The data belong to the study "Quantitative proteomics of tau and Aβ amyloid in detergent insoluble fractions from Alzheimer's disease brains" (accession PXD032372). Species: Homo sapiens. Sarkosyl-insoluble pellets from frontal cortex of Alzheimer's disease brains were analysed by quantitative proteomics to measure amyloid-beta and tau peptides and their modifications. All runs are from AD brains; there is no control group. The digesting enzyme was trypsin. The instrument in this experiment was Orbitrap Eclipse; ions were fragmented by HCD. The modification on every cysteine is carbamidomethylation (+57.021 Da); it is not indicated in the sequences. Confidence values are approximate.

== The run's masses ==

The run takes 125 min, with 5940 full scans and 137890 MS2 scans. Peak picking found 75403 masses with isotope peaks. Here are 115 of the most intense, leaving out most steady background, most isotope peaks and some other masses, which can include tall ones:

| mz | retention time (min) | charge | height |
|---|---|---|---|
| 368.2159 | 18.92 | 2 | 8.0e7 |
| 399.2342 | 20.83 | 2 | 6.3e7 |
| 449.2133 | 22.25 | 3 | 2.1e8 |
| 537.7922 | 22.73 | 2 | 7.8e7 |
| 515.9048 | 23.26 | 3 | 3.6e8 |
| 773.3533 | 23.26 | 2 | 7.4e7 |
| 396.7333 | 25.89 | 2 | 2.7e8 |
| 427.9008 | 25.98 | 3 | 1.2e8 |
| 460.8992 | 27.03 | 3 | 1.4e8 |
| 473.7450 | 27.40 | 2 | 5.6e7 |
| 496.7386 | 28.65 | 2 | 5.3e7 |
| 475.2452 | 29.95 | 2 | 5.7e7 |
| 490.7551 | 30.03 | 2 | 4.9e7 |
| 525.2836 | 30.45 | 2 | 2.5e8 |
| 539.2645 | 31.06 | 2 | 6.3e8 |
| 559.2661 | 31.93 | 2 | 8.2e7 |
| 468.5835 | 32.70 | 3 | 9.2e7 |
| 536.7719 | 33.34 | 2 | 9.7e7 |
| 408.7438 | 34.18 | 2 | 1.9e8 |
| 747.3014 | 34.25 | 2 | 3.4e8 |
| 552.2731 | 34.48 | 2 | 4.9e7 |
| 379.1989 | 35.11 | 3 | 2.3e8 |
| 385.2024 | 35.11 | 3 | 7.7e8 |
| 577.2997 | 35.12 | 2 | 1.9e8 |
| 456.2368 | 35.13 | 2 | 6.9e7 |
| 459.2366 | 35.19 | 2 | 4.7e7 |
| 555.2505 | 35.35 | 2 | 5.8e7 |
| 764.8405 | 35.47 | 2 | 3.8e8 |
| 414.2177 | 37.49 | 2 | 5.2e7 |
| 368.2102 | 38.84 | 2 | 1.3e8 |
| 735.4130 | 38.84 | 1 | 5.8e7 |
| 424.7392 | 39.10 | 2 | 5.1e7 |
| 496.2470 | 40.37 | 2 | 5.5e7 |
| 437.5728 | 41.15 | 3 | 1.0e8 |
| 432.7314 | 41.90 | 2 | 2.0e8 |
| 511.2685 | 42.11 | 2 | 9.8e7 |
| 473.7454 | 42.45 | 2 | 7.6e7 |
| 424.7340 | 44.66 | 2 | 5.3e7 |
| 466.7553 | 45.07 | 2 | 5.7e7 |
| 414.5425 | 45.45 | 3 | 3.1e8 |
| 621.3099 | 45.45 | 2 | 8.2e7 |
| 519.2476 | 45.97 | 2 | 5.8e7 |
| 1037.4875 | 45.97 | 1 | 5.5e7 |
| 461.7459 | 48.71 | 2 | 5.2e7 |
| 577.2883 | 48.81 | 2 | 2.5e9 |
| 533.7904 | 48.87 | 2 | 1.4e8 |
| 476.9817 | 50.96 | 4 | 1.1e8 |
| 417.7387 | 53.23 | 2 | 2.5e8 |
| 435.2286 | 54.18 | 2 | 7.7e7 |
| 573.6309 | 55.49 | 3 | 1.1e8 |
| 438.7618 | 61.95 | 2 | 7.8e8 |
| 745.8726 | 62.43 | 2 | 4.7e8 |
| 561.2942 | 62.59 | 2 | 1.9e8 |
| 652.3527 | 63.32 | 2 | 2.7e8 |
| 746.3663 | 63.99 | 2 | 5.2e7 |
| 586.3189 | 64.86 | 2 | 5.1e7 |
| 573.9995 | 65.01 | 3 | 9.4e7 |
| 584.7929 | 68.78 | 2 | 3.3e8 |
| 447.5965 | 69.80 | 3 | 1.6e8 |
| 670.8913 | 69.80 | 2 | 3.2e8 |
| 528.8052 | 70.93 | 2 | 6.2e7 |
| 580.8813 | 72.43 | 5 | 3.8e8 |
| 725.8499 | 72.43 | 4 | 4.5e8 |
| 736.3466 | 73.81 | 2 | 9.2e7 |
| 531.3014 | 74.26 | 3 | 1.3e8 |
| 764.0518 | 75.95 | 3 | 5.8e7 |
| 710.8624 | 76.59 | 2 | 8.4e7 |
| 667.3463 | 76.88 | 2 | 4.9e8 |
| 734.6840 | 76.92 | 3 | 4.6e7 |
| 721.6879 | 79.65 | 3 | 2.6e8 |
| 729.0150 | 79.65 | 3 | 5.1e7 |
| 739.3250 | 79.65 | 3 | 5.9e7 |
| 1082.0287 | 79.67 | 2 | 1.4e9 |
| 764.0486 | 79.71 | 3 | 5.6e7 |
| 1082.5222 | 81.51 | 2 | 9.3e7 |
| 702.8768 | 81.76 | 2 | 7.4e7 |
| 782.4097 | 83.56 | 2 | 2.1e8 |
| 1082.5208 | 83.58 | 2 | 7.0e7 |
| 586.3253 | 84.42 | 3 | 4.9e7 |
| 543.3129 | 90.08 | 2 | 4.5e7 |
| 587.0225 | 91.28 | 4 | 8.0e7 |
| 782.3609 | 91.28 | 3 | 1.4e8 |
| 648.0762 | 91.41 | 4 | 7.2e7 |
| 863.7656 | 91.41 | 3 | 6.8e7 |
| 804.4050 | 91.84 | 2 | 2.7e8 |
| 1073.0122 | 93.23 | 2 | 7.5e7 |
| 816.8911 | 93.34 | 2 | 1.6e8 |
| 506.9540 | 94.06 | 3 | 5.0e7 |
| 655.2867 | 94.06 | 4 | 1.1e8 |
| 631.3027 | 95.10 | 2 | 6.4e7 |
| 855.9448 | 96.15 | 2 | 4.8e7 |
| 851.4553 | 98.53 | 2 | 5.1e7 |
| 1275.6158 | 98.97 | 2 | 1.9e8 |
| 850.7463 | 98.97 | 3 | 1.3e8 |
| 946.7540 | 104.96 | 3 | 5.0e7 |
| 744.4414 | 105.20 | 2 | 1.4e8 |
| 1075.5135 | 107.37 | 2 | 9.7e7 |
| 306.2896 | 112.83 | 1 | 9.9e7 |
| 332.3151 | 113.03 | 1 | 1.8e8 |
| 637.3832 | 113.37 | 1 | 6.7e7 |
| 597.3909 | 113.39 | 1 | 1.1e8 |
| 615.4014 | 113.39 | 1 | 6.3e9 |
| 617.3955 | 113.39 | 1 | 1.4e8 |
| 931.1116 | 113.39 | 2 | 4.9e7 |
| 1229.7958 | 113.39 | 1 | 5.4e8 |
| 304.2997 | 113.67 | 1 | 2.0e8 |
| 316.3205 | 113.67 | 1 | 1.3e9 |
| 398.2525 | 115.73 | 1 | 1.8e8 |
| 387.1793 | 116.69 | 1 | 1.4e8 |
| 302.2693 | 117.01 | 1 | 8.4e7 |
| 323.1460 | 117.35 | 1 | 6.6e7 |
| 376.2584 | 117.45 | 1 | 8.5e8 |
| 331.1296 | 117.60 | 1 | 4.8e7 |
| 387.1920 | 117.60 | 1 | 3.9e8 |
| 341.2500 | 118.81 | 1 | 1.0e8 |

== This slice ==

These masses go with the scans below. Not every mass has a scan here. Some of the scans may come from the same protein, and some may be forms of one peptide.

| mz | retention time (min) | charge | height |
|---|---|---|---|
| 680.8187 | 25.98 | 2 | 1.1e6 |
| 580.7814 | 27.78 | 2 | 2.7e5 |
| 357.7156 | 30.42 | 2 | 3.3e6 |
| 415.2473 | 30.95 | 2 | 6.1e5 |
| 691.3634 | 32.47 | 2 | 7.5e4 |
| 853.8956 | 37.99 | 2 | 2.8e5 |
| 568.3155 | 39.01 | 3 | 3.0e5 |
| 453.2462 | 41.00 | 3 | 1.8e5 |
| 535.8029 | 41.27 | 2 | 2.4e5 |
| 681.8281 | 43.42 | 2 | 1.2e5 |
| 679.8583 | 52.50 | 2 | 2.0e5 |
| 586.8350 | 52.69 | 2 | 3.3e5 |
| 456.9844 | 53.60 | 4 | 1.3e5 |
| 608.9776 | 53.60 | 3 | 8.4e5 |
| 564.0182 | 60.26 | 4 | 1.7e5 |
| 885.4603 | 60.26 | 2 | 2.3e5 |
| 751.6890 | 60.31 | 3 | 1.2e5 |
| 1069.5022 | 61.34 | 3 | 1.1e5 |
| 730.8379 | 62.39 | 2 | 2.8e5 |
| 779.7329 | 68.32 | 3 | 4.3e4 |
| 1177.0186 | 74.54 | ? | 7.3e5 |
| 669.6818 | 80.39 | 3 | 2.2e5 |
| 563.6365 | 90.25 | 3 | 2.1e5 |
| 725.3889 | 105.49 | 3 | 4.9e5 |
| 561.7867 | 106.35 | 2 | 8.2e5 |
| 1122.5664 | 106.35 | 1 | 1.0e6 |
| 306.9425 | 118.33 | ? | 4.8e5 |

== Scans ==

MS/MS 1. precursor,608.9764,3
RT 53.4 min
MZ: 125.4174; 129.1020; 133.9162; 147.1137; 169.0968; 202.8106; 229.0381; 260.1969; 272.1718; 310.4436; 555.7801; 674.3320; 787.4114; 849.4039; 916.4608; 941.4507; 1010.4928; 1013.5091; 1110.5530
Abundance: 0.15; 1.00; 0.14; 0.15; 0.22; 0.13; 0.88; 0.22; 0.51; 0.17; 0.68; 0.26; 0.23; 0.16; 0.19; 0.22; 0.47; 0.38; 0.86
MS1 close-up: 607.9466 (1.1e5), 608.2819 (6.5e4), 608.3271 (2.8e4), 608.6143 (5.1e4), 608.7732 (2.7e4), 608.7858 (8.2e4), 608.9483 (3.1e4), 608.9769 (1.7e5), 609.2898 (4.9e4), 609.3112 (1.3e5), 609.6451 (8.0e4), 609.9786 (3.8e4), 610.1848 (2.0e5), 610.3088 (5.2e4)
Peptide: KLDDDKPPEICLEPR
Probability: 0.90
Other contenders: none found
Protein: PHD finger protein 24 (PHF24, Q9UPV7)
Annotation: 272.1718 [y2] | 555.7801 [y9^2] | 674.3320 [y5] | 787.4114 [y6] | 916.4608 [y7] | 1013.5091 [y8] | 1110.5530 [y9]

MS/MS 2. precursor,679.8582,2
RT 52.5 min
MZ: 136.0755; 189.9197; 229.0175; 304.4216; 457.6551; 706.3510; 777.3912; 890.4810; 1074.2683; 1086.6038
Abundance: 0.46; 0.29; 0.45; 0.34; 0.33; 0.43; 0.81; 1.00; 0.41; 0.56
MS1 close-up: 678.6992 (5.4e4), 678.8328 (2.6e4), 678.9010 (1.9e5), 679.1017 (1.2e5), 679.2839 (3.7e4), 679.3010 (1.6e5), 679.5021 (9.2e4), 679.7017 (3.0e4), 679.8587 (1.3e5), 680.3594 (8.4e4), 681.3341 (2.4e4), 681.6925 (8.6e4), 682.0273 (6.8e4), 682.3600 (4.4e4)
Peptide: ASNPVIAAQLCSK
Probability: 0.90
Other contenders: none found
Protein: Band 4.1-like protein 4B (EPB41L4B, Q9H329)
Annotation: 706.3510 [y6] | 777.3912 [y7] | 890.4810 [y8] | 1086.6038 [y10]

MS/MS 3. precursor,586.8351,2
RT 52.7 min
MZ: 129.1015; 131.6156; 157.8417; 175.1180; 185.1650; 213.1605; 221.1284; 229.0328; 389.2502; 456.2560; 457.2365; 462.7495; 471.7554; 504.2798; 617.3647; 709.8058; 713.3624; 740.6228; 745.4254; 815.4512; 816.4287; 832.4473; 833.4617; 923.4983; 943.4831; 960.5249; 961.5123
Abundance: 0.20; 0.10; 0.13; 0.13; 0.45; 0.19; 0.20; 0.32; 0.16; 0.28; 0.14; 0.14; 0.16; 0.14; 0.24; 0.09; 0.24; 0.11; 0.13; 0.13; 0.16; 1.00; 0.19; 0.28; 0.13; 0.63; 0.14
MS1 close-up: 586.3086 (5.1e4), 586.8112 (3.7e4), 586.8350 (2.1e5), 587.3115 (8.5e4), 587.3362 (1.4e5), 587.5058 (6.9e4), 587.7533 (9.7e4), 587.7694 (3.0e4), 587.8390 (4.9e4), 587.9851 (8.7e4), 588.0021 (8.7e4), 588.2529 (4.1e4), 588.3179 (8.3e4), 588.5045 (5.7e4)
Peptide: VLQSQLDTLR
Probability: 0.99
Other contenders: none found
Protein: Tripartite motif-containing protein 3 (TRIM3, O75382)
Annotation: 175.1180 [y1] | 185.1650 [a2] | 213.1605 [b2] | 389.2502 [y3] | 471.7554 [y8-18^2] | 504.2798 [y4] | 617.3647 [y5] | 745.4254 [y6] | 832.4473 [y7] | 943.4831 [y8-17] | 960.5249 [y8]

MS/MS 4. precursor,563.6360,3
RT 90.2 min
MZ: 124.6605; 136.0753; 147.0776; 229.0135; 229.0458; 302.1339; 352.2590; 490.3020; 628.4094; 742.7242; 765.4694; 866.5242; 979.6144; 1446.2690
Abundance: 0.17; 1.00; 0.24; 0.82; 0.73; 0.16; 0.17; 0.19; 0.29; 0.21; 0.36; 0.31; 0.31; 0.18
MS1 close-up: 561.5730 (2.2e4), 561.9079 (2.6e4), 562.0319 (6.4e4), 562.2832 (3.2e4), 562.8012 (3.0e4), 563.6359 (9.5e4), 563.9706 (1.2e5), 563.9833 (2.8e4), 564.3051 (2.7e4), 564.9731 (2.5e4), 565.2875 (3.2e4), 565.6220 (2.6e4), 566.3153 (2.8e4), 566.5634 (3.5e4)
Peptide: SSYADSVLTHLNLLR
Probability: 0.90
Other contenders: none found
Protein: Ectoderm-neural cortex protein 1 (ENC1, O14682)
Annotation: 136.0753 [immonium Y] | 147.0776 [a2] | 302.1339 [DSV internal] | 490.3020 [y8^2] | 628.4094 [y5] | 765.4694 [y6] | 866.5242 [y7] | 979.6144 [y8]

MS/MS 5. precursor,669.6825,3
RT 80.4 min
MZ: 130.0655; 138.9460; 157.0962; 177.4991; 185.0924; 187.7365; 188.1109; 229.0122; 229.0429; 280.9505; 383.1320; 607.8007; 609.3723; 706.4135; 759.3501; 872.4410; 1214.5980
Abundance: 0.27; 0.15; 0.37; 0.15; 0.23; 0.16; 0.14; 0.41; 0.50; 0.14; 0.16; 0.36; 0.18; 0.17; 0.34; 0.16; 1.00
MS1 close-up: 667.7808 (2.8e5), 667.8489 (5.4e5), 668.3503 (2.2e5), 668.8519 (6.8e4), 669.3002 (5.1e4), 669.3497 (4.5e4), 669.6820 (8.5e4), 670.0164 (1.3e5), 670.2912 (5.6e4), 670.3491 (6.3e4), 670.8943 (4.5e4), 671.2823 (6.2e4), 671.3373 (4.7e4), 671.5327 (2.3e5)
Peptide: SPPLEGLVPSSALCISHSR
Probability: 0.60
Other contenders: other 0.40
Protein: Kalirin (KALRN, O60229), if the peptide is right
Annotation: 157.0962 [a2] | 185.0924 [b2] | 607.8007 [y11^2] | 759.3501 [y6] | 872.4410 [y7] | 1214.5980 [y11]

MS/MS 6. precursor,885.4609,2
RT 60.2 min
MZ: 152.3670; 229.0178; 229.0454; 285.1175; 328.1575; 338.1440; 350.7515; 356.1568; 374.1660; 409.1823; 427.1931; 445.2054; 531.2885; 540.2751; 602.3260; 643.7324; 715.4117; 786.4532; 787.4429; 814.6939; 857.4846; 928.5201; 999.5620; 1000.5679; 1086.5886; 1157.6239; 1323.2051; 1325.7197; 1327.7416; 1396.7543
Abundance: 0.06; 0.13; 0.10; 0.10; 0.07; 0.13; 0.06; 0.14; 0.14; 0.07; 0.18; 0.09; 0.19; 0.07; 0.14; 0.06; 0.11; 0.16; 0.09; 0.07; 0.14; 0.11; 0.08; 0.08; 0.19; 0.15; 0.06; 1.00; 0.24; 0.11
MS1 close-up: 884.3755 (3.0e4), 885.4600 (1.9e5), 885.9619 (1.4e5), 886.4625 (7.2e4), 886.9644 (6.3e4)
Peptide: SGASAAPAASAAAALAPSATR
Probability: 0.99
Other contenders: none found
Protein: Centromere protein V (CENPV, Q7Z7K6)
Annotation: 285.1175 [b4-18] | 356.1568 [b5-18] | 374.1660 [b5] | 427.1931 [b6-18] | 445.2054 [b6] | 531.2885 [y5] | 602.3260 [y6] | 715.4117 [y7] | 786.4532 [y8] | 857.4846 [y9] | 928.5201 [y10] | 999.5620 [y11] | 1000.5679 [y11 isotope] | 1086.5886 [y12] | 1157.6239 [y13] | 1325.7197 [y15] | 1396.7543 [y16]

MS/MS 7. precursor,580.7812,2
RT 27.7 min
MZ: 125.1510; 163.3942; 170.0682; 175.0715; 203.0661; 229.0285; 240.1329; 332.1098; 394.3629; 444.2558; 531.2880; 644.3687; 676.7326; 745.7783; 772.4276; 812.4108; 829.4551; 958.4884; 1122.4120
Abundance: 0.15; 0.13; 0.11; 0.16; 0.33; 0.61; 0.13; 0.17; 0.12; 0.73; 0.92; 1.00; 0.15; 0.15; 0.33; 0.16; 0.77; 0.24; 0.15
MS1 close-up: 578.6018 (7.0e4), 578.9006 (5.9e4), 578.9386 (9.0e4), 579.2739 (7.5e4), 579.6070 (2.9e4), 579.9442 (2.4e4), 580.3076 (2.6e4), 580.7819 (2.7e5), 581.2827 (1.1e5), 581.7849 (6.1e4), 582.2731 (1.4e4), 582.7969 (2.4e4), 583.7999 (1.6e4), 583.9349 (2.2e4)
Peptide: SDEGQLSPATR
Probability: 0.99
Other contenders: none found
Protein: Plectin (PLEC, Q15149)
Annotation: 175.0715 [a2] | 203.0661 [b2] | 332.1098 [b3] | 444.2558 [y4] | 531.2880 [y5] | 644.3687 [y6] | 772.4276 [y7] | 812.4108 [y8-17] | 829.4551 [y8] | 958.4884 [y9]

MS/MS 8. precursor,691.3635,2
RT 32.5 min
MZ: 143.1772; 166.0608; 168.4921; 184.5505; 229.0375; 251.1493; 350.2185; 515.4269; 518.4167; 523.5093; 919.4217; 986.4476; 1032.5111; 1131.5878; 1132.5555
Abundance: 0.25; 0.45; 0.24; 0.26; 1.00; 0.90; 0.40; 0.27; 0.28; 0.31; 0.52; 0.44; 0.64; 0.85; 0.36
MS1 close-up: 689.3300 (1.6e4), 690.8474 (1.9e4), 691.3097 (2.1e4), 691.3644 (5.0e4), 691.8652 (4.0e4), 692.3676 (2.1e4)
Peptide: IHVLDQNSNVSR
Probability: 0.85
Other contenders: other 0.15
Protein: Major vault protein (MVP, Q14764)
Annotation: 251.1493 [b2] | 350.2185 [b3] | 919.4217 [y8] | 1032.5111 [y9] | 1131.5878 [y10]

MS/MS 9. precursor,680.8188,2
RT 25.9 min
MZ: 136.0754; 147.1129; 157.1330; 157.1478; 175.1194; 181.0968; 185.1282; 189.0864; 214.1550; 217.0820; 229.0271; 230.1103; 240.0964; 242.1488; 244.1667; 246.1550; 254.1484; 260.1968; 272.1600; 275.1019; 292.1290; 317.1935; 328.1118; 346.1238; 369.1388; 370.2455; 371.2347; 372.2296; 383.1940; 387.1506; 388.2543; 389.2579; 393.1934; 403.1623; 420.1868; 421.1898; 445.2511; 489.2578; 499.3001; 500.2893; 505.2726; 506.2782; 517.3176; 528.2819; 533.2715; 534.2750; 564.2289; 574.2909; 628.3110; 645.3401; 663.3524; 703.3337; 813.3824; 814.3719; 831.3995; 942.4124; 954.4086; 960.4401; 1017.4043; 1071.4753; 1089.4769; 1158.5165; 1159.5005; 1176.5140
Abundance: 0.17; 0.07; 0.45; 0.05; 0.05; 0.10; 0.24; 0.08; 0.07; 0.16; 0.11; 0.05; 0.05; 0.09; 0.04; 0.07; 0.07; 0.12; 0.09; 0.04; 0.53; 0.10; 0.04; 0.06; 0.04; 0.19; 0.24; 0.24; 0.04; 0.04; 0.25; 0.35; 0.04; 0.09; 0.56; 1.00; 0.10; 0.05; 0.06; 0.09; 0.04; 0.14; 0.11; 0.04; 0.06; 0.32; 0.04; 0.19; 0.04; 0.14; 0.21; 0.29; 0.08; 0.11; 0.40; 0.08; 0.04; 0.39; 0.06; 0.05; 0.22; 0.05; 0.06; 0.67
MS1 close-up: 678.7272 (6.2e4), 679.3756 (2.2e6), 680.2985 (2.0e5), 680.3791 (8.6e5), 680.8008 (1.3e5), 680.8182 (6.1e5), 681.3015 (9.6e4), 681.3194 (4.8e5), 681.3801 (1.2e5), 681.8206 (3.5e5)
Peptide: ALSEEQEEQAAR
Probability: 0.99
Other contenders: none found
Protein: PHD finger protein 24 (PHF24, Q9UPV7)
Annotation: 157.1330 [a2] | 175.1194 [y1] | 185.1282 [b2] | 244.1667 [a3] | 246.1550 [y2] | 254.1484 [b3-18] | 272.1600 [b3] | 317.1935 [y3] | 328.1118 [SEE-18 internal] | 346.1238 [SEE internal] | 369.1388 [EEQ-18 internal] | 383.1940 [b4-18] | 387.1506 [EEQ internal] | 445.2511 [y4] | 574.2909 [y5] | 703.3337 [y6] | 813.3824 [y7-18] | 814.3719 [y7-17] | 831.3995 [y7] | 942.4124 [y8-18] | 960.4401 [y8] | 1071.4753 [y9-18] | 1089.4769 [y9] | 1158.5165 [y10-18] | 1159.5005 [y10-17] | 1176.5140 [y10]

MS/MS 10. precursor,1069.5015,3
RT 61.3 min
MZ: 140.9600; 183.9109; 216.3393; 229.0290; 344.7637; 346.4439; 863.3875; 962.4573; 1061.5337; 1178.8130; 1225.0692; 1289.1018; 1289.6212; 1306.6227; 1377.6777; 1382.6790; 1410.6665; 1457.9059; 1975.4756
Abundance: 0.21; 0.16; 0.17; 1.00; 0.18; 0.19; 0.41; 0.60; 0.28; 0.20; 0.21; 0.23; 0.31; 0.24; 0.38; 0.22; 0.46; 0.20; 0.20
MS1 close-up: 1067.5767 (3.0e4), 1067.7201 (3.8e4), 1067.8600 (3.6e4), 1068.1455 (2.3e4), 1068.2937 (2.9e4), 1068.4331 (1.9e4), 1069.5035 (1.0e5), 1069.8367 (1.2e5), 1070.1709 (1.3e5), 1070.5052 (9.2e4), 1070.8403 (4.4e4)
Peptide: GTVEGSVQEVQEEKEAEAGTSVVQEESSAGR
Probability: 0.90
Other contenders: none found
Protein: PHD finger protein 24 (PHF24, Q9UPV7)
Annotation: 863.3875 [y8] | 962.4573 [y9] | 1061.5337 [y10] | 1225.0692 [y23^2] | 1289.1018 [y24^2] | 1289.6212 [y13-17] | 1306.6227 [y13] | 1377.6777 [y14] | 1410.6665 [y27^2]

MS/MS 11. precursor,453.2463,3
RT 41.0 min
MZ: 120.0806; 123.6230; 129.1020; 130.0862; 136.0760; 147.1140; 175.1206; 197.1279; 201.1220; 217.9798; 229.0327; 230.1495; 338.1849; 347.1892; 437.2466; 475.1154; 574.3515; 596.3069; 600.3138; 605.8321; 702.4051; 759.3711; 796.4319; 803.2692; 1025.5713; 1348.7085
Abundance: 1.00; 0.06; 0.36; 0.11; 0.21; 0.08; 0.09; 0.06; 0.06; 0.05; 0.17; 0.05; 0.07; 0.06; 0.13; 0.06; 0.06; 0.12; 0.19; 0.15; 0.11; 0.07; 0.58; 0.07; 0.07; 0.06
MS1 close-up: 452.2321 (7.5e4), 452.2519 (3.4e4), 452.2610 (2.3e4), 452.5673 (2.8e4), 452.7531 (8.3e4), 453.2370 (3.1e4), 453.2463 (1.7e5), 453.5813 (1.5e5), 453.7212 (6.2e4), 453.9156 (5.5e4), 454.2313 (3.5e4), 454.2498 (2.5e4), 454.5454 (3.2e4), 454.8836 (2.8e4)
Peptide: FGQTKPVYVYR
Probability: 0.99
Other contenders: none found
Protein: Transcriptional regulator ATRX (ATRX, P46100)
Annotation: 120.0806 [immonium F] | 136.0760 [immonium Y] | 175.1206 [y1] | 197.1279 [PV internal] | 230.1495 [TK internal] | 338.1849 [y2] | 437.2466 [y3] | 600.3138 [y4] | 605.8321 [y10^2] | 796.4319 [y6] | 1025.5713 [y8]

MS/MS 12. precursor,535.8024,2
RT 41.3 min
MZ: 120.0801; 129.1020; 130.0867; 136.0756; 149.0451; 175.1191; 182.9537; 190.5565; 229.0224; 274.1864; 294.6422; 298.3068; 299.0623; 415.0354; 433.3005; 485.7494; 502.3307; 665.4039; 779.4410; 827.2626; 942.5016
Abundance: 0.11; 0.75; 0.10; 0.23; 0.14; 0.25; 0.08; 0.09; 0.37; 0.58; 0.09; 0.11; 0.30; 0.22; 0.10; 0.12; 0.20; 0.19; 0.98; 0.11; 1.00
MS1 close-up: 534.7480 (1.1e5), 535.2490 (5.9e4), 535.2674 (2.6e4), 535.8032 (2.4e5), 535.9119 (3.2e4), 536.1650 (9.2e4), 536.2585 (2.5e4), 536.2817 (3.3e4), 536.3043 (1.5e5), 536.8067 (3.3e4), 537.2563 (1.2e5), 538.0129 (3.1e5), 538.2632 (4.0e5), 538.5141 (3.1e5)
Peptide: KYNYTLLR
Probability: 0.99
Other contenders: none found
Protein: UBX domain-containing protein 6 (UBXN6, Q9BZV1)
Annotation: 136.0756 [immonium Y] | 175.1191 [y1] | 502.3307 [y4] | 665.4039 [y5] | 779.4410 [y6] | 942.5016 [y7]

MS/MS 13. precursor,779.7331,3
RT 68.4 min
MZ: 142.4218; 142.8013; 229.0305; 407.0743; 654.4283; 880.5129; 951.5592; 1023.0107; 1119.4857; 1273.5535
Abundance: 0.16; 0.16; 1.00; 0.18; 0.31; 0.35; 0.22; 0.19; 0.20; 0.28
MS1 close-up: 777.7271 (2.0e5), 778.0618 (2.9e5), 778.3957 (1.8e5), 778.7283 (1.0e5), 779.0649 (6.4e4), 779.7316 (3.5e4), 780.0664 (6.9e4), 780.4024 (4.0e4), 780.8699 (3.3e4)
Peptide: KGSSEESLGEDPGLAPEPLPTVK
Probability: 0.60
Other contenders: other 0.40
Protein: Ankyrin-2 (ANK2, Q01484), if the peptide is right
Annotation: 654.4283 [y6] | 880.5129 [y8] | 951.5592 [y9] | 1119.4857 [b11] | 1273.5535 [b13]

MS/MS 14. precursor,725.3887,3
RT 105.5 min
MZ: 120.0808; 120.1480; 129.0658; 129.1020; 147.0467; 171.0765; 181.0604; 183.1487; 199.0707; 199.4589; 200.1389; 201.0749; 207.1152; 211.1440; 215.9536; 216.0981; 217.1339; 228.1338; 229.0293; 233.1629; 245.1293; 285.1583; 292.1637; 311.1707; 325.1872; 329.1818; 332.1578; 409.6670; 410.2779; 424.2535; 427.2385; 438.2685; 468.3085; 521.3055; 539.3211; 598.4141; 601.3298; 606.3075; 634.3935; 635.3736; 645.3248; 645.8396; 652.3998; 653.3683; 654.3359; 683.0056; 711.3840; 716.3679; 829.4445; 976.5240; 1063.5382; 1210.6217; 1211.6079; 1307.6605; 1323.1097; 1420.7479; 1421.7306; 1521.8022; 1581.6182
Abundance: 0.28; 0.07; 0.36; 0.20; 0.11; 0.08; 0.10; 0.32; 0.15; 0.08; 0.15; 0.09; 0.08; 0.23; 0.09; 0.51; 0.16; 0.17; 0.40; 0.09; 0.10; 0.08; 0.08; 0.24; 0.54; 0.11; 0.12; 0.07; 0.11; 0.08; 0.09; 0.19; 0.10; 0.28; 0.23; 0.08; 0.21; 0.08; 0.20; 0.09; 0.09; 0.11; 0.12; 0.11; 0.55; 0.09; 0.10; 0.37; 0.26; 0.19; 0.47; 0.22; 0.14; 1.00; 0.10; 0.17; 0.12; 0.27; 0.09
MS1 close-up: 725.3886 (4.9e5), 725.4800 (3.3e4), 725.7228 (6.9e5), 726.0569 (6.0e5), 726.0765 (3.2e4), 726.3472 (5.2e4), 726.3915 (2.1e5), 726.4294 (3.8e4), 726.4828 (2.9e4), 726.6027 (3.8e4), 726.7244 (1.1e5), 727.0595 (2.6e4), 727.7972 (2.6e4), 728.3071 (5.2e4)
Peptide: TNPLNITLPFSFIDYYKK
Probability: 0.98
Other contenders: none found
Protein: Heat shock 70 kDa protein 12A (HSPA12A, O43301)
Annotation: 120.0808 [immonium F] | 129.1020 [y1-18] | 183.1487 [PL-28 internal] | 199.0707 [b2-17] | 200.1389 [LN-28 internal] | 211.1440 [PL internal] | 216.0981 [b2] | 217.1339 [PF-28 internal] | 228.1338 [LN internal] | 245.1293 [PF internal] | 285.1583 [a3] | 292.1637 [YK internal] | 311.1707 [NIT-18 internal] | 325.1872 [NPL internal] | 329.1818 [NIT internal] | 332.1578 [PFS internal] | 438.2685 [y3] | 539.3211 [PLNIT internal] | 601.3298 [y4] | 645.3248 [y10-18^2] | 652.3998 [PLNITL internal] | 653.3683 [b6] | 654.3359 [y10^2] | 716.3679 [y5] | 829.4445 [y6] | 976.5240 [y7] | 1063.5382 [y8] | 1210.6217 [y9] | 1307.6605 [y10] | 1420.7479 [y11] | 1521.8022 [y12]

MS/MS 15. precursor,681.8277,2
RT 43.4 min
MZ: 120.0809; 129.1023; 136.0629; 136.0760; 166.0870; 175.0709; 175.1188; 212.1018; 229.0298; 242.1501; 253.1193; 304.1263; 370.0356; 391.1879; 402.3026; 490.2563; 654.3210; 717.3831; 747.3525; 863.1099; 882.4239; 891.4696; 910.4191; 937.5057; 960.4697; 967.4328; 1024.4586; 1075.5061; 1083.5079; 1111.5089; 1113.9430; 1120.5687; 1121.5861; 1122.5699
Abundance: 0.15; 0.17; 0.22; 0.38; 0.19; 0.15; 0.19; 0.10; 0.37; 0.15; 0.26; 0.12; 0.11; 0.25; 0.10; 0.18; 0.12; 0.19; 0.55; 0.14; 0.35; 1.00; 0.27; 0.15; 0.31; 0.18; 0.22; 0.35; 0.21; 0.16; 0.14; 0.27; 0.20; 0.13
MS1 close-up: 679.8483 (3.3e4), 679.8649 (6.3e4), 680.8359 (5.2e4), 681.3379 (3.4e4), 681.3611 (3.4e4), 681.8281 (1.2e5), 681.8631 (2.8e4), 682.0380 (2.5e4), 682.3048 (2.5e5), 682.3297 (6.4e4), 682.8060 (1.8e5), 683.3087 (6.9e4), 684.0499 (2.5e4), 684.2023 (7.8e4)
Peptide: SSIDNENLVSER
Probability: 0.99
Other contenders: none found
Protein: A-kinase anchor protein 9 (AKAP9, Q99996)
Annotation: 175.0709 [b2] | 175.1188 [y1] | 391.1879 [y3] | 490.2563 [y4] | 717.3831 [y6] | 960.4697 [y8] | 1075.5061 [y9]

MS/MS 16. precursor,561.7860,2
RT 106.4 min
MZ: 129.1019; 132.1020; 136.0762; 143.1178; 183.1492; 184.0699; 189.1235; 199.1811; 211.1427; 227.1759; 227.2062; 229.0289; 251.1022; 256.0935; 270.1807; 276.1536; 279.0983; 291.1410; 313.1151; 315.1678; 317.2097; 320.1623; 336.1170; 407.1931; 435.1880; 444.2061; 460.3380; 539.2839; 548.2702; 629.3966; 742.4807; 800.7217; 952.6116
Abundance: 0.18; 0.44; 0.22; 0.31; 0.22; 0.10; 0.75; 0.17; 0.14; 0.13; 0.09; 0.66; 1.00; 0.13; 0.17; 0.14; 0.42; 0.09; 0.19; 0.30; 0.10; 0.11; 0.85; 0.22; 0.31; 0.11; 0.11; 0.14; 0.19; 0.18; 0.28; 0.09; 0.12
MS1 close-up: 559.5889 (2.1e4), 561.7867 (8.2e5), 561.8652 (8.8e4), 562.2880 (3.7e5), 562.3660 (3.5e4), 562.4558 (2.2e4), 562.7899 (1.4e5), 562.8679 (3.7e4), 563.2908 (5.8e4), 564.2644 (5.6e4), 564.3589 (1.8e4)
Peptide: DYGVLLEGSGL
Probability: 0.99
Other contenders: none found
Protein: Thioredoxin-dependent peroxide reductase, mitochondrial (PRDX3, P30048)
Annotation: 132.1020 [y1] | 136.0762 [immonium Y] | 189.1235 [y2] | 199.1811 [LL-28 internal] | 227.1759 [LL internal] | 251.1022 [a2] | 270.1807 [GVL internal] | 276.1536 [y3] | 279.0983 [b2] | 315.1678 [y4-18] | 320.1623 [YGV internal] | 336.1170 [b3] | 407.1931 [a4] | 435.1880 [b4] | 444.2061 [y5-18] | 548.2702 [b5]

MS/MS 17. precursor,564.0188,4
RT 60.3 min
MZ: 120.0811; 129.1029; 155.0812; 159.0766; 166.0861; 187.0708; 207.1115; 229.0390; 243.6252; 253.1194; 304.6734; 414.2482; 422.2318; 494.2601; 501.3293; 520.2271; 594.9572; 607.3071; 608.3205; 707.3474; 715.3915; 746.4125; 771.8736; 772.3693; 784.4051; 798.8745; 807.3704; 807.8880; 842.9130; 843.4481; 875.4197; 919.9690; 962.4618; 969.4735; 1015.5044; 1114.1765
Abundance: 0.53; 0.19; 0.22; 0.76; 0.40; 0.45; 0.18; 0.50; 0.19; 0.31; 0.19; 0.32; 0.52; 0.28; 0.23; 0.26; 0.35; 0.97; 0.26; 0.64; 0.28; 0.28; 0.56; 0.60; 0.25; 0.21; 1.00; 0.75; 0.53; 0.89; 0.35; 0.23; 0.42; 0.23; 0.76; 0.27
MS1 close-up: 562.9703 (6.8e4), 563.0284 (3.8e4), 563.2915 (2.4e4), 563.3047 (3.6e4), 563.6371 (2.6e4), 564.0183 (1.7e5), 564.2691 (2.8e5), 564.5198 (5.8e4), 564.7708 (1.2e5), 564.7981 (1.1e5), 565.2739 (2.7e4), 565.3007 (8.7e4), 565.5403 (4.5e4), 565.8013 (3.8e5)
Peptide: DALDGPAAEAEPEHSFDGLRR
Probability: 0.90
Other contenders: none found
Protein: Plectin (PLEC, Q15149)
Annotation: 120.0811 [immonium F] | 159.0766 [a2] | 187.0708 [b2] | 494.2601 [y8^2] | 501.3293 [y4] | 607.3071 [y10^2] | 707.3474 [y12^2] | 771.8736 [y13^2] | 772.3693 [y13^2 isotope] | 798.8745 [y14-17^2] | 842.9130 [y15^2]

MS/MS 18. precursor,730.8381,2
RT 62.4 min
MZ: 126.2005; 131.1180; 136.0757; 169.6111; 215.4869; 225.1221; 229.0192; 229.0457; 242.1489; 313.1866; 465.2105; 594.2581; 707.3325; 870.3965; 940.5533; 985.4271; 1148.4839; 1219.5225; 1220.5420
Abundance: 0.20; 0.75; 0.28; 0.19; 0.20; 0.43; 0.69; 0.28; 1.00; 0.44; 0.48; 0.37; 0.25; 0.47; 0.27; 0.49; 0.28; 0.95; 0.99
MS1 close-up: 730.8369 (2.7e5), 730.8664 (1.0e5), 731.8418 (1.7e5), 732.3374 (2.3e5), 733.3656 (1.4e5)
Peptide: IQAYDYLECSAK
Probability: 0.99
Other contenders: none found
Protein: Rho-related GTP-binding protein RhoB (RHOB, P62745)
Annotation: 136.0757 [immonium Y] | 225.1221 [b2-17] | 242.1489 [b2] | 313.1866 [b3] | 465.2105 [y4] | 594.2581 [y5] | 707.3325 [y6] | 870.3965 [y7] | 985.4271 [y8] | 1148.4839 [y9] | 1219.5225 [y10]

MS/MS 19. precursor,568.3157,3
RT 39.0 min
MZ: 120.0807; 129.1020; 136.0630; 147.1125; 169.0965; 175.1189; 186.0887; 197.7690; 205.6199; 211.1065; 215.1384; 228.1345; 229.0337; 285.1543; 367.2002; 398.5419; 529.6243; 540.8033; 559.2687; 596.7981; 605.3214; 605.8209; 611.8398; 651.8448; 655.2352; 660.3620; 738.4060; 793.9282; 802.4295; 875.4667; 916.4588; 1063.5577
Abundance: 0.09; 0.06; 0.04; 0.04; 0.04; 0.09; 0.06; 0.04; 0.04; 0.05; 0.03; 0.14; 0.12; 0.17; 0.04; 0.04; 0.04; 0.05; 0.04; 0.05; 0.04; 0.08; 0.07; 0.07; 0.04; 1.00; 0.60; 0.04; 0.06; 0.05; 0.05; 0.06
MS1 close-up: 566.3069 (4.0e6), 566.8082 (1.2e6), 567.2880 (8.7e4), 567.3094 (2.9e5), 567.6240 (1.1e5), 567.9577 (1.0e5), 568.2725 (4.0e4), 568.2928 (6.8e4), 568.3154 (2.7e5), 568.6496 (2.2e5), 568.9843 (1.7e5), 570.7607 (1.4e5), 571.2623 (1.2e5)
Peptide: VQGVPAAPNRPIAQER
Probability: 0.90
Other contenders: none found
Protein: Kalirin (KALRN, O60229)
Annotation: 169.0965 [PA internal] | 175.1189 [y1] | 186.0887 [QG internal] | 211.1065 [b2-17] | 228.1345 [b2] | 285.1543 [b3] | 367.2002 [b4-17] | 540.8033 [y9^2] | 611.8398 [y11^2] | 651.8448 [y12-17^2] | 660.3620 [y12^2] | 738.4060 [y14^2] | 793.9282 [y15-17^2] | 802.4295 [y15^2] | 1063.5577 [y9-17]

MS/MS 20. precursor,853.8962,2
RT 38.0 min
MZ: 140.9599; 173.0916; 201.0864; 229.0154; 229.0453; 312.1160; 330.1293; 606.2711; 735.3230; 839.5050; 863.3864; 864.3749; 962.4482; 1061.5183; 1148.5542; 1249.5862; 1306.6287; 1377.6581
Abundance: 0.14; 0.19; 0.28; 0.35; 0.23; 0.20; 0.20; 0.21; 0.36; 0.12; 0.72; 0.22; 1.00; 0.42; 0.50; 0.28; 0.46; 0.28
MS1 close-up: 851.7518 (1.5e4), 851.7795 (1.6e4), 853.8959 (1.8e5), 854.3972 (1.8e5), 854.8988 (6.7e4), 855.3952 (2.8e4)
Against scan 10, this peptide measures about 1499.70 Da lighter. The peaks in common include scan 10's y8, y9, y10, y13 and y14.
Peptide: EAEAGTSVVQEESSAGR
Probability: 0.99
Other contenders: none found
Protein: PHD finger protein 24 (PHF24, Q9UPV7)
Annotation: 173.0916 [a2] | 201.0864 [b2] | 312.1160 [b3-18] | 330.1293 [b3] | 735.3230 [y7] | 863.3864 [y8] | 962.4482 [y9] | 1061.5183 [y10] | 1148.5542 [y11] | 1249.5862 [y12] | 1306.6287 [y13] | 1377.6581 [y14]

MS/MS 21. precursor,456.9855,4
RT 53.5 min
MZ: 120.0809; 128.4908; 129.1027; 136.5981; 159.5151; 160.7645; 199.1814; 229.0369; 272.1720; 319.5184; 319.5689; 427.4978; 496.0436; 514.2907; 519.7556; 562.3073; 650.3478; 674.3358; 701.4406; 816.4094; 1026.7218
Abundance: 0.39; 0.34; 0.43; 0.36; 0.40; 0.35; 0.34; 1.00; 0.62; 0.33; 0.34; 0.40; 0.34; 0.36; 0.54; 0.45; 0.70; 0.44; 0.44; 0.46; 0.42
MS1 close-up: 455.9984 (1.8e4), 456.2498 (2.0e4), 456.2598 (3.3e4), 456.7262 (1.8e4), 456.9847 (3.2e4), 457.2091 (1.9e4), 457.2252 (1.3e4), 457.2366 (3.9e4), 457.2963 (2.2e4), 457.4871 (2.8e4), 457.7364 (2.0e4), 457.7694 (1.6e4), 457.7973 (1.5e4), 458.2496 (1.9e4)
Peptide: KLDDDKPPEICLEPR
Probability: 0.90
Other contenders: none found
Protein: PHD finger protein 24 (PHF24, Q9UPV7)
Annotation: 272.1720 [y2] | 514.2907 [y4] | 519.7556 [b9^2] | 674.3358 [y5]

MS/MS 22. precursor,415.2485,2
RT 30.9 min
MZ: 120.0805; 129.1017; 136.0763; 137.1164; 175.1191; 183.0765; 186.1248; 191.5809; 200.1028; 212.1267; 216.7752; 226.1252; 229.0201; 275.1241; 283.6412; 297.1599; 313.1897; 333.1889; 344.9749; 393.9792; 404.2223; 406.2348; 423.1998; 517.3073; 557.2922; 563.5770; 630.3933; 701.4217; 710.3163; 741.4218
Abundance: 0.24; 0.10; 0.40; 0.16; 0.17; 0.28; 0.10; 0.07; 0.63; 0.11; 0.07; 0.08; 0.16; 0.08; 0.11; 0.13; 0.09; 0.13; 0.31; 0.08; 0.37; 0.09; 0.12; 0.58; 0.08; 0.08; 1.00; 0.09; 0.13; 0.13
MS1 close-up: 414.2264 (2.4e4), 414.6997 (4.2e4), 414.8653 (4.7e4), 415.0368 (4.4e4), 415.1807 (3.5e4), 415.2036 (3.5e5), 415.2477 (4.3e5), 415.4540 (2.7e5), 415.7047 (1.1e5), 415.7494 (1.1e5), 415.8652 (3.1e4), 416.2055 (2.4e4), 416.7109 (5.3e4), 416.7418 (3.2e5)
Peptide: AQLLAASR
Probability: 0.90
Other contenders: none found
Annotation: 175.1191 [y1] | 183.0765 [b2-17] | 200.1028 [b2] | 313.1897 [b3] | 333.1889 [y3] | 404.2223 [y4] | 517.3073 [y5] | 630.3933 [y6] | 741.4218 [y7-17]

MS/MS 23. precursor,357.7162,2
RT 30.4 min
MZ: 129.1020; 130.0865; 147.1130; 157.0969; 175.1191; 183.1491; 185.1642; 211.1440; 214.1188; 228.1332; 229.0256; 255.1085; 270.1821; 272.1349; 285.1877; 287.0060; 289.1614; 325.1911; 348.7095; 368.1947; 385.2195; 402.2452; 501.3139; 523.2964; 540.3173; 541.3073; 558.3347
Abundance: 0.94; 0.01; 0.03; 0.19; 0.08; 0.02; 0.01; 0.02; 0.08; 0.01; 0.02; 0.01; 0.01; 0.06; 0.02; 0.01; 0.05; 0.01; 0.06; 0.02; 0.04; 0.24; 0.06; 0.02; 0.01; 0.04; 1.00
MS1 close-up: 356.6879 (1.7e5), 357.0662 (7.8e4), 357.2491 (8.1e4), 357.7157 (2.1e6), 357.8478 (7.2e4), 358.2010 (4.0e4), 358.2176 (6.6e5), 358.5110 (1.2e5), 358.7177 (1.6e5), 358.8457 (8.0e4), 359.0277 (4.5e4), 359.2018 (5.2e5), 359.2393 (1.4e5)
Peptide: GVGVLNR
Probability: 0.99
Other contenders: none found
Protein: Heat shock 70 kDa protein 12A (HSPA12A, O43301) (or a close relative)
Annotation: 129.1020 [a2] | 157.0969 [b2] | 175.1191 [y1] | 214.1188 [b3] | 228.1332 [LN internal] | 270.1821 [GVL internal] | 272.1349 [y2-17] | 289.1614 [y2] | 348.7095 [p-18^2] | 385.2195 [y3-17] | 402.2452 [y3] | 501.3139 [y4] | 540.3173 [b6] | 541.3073 [y5-17] | 558.3347 [y5]

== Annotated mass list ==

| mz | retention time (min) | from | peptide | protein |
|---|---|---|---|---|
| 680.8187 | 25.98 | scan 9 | ALSEEQEEQAAR | PHF24 |
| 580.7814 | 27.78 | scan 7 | SDEGQLSPATR | PLEC |
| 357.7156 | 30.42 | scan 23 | GVGVLNR | HSPA12A (or a close relative) |
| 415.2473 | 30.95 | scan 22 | AQLLAASR | - |
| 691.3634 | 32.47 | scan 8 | IHVLDQNSNVSR | MVP |
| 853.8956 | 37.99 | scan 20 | EAEAGTSVVQEESSAGR | PHF24 |
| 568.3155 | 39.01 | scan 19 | VQGVPAAPNRPIAQER | KALRN |
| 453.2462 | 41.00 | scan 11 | FGQTKPVYVYR | ATRX |
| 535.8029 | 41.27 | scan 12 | KYNYTLLR | UBXN6 |
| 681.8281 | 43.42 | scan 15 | SSIDNENLVSER | AKAP9 |
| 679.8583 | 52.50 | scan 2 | ASNPVIAAQLCSK | EPB41L4B |
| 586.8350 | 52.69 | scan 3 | VLQSQLDTLR | TRIM3 |
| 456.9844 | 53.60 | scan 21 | KLDDDKPPEICLEPR | PHF24 |
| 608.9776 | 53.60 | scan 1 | KLDDDKPPEICLEPR | PHF24 |
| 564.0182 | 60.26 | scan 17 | DALDGPAAEAEPEHSFDGLRR | PLEC |
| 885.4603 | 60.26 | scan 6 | SGASAAPAASAAAALAPSATR | CENPV |
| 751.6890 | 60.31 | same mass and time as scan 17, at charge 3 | DALDGPAAEAEPEHSFDGLRR | PLEC |
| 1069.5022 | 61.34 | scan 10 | GTVEGSVQEVQEEKEAEAGTSVVQEESSAGR | PHF24 |
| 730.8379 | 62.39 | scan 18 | IQAYDYLECSAK | RHOB |
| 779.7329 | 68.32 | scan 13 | KGSSEESLGEDPGLAPEPLPTVK (uncertain) | ANK2, if the peptide is right |
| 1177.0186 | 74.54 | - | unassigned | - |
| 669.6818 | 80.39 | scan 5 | SPPLEGLVPSSALCISHSR (uncertain) | KALRN, if the peptide is right |
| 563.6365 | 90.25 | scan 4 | SSYADSVLTHLNLLR | ENC1 |
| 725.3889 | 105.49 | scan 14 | TNPLNITLPFSFIDYYKK | HSPA12A |
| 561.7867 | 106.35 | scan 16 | DYGVLLEGSGL | PRDX3 |
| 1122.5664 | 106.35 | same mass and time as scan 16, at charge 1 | DYGVLLEGSGL | PRDX3 |
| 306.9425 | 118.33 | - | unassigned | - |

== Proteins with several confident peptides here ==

- Scans 1, 9, 10, 20 and 21: 4 peptides of PHD finger protein 24 (PHF24, Q9UPV7). These scans cover residues 46-76, 110-124 and 239-250 of its 400 residues.
- Scans 7 and 17: 2 peptides of Plectin (PLEC, Q15149). These scans cover residues 714-724 and 2768-2788 of its 4684 residues.
- Scans 14 and 23: 2 peptides of Heat shock 70 kDa protein 12A (HSPA12A, O43301). These scans cover residues 398-415 and 538-544 of its 675 residues. 1 of the peptides could also come from a close relative.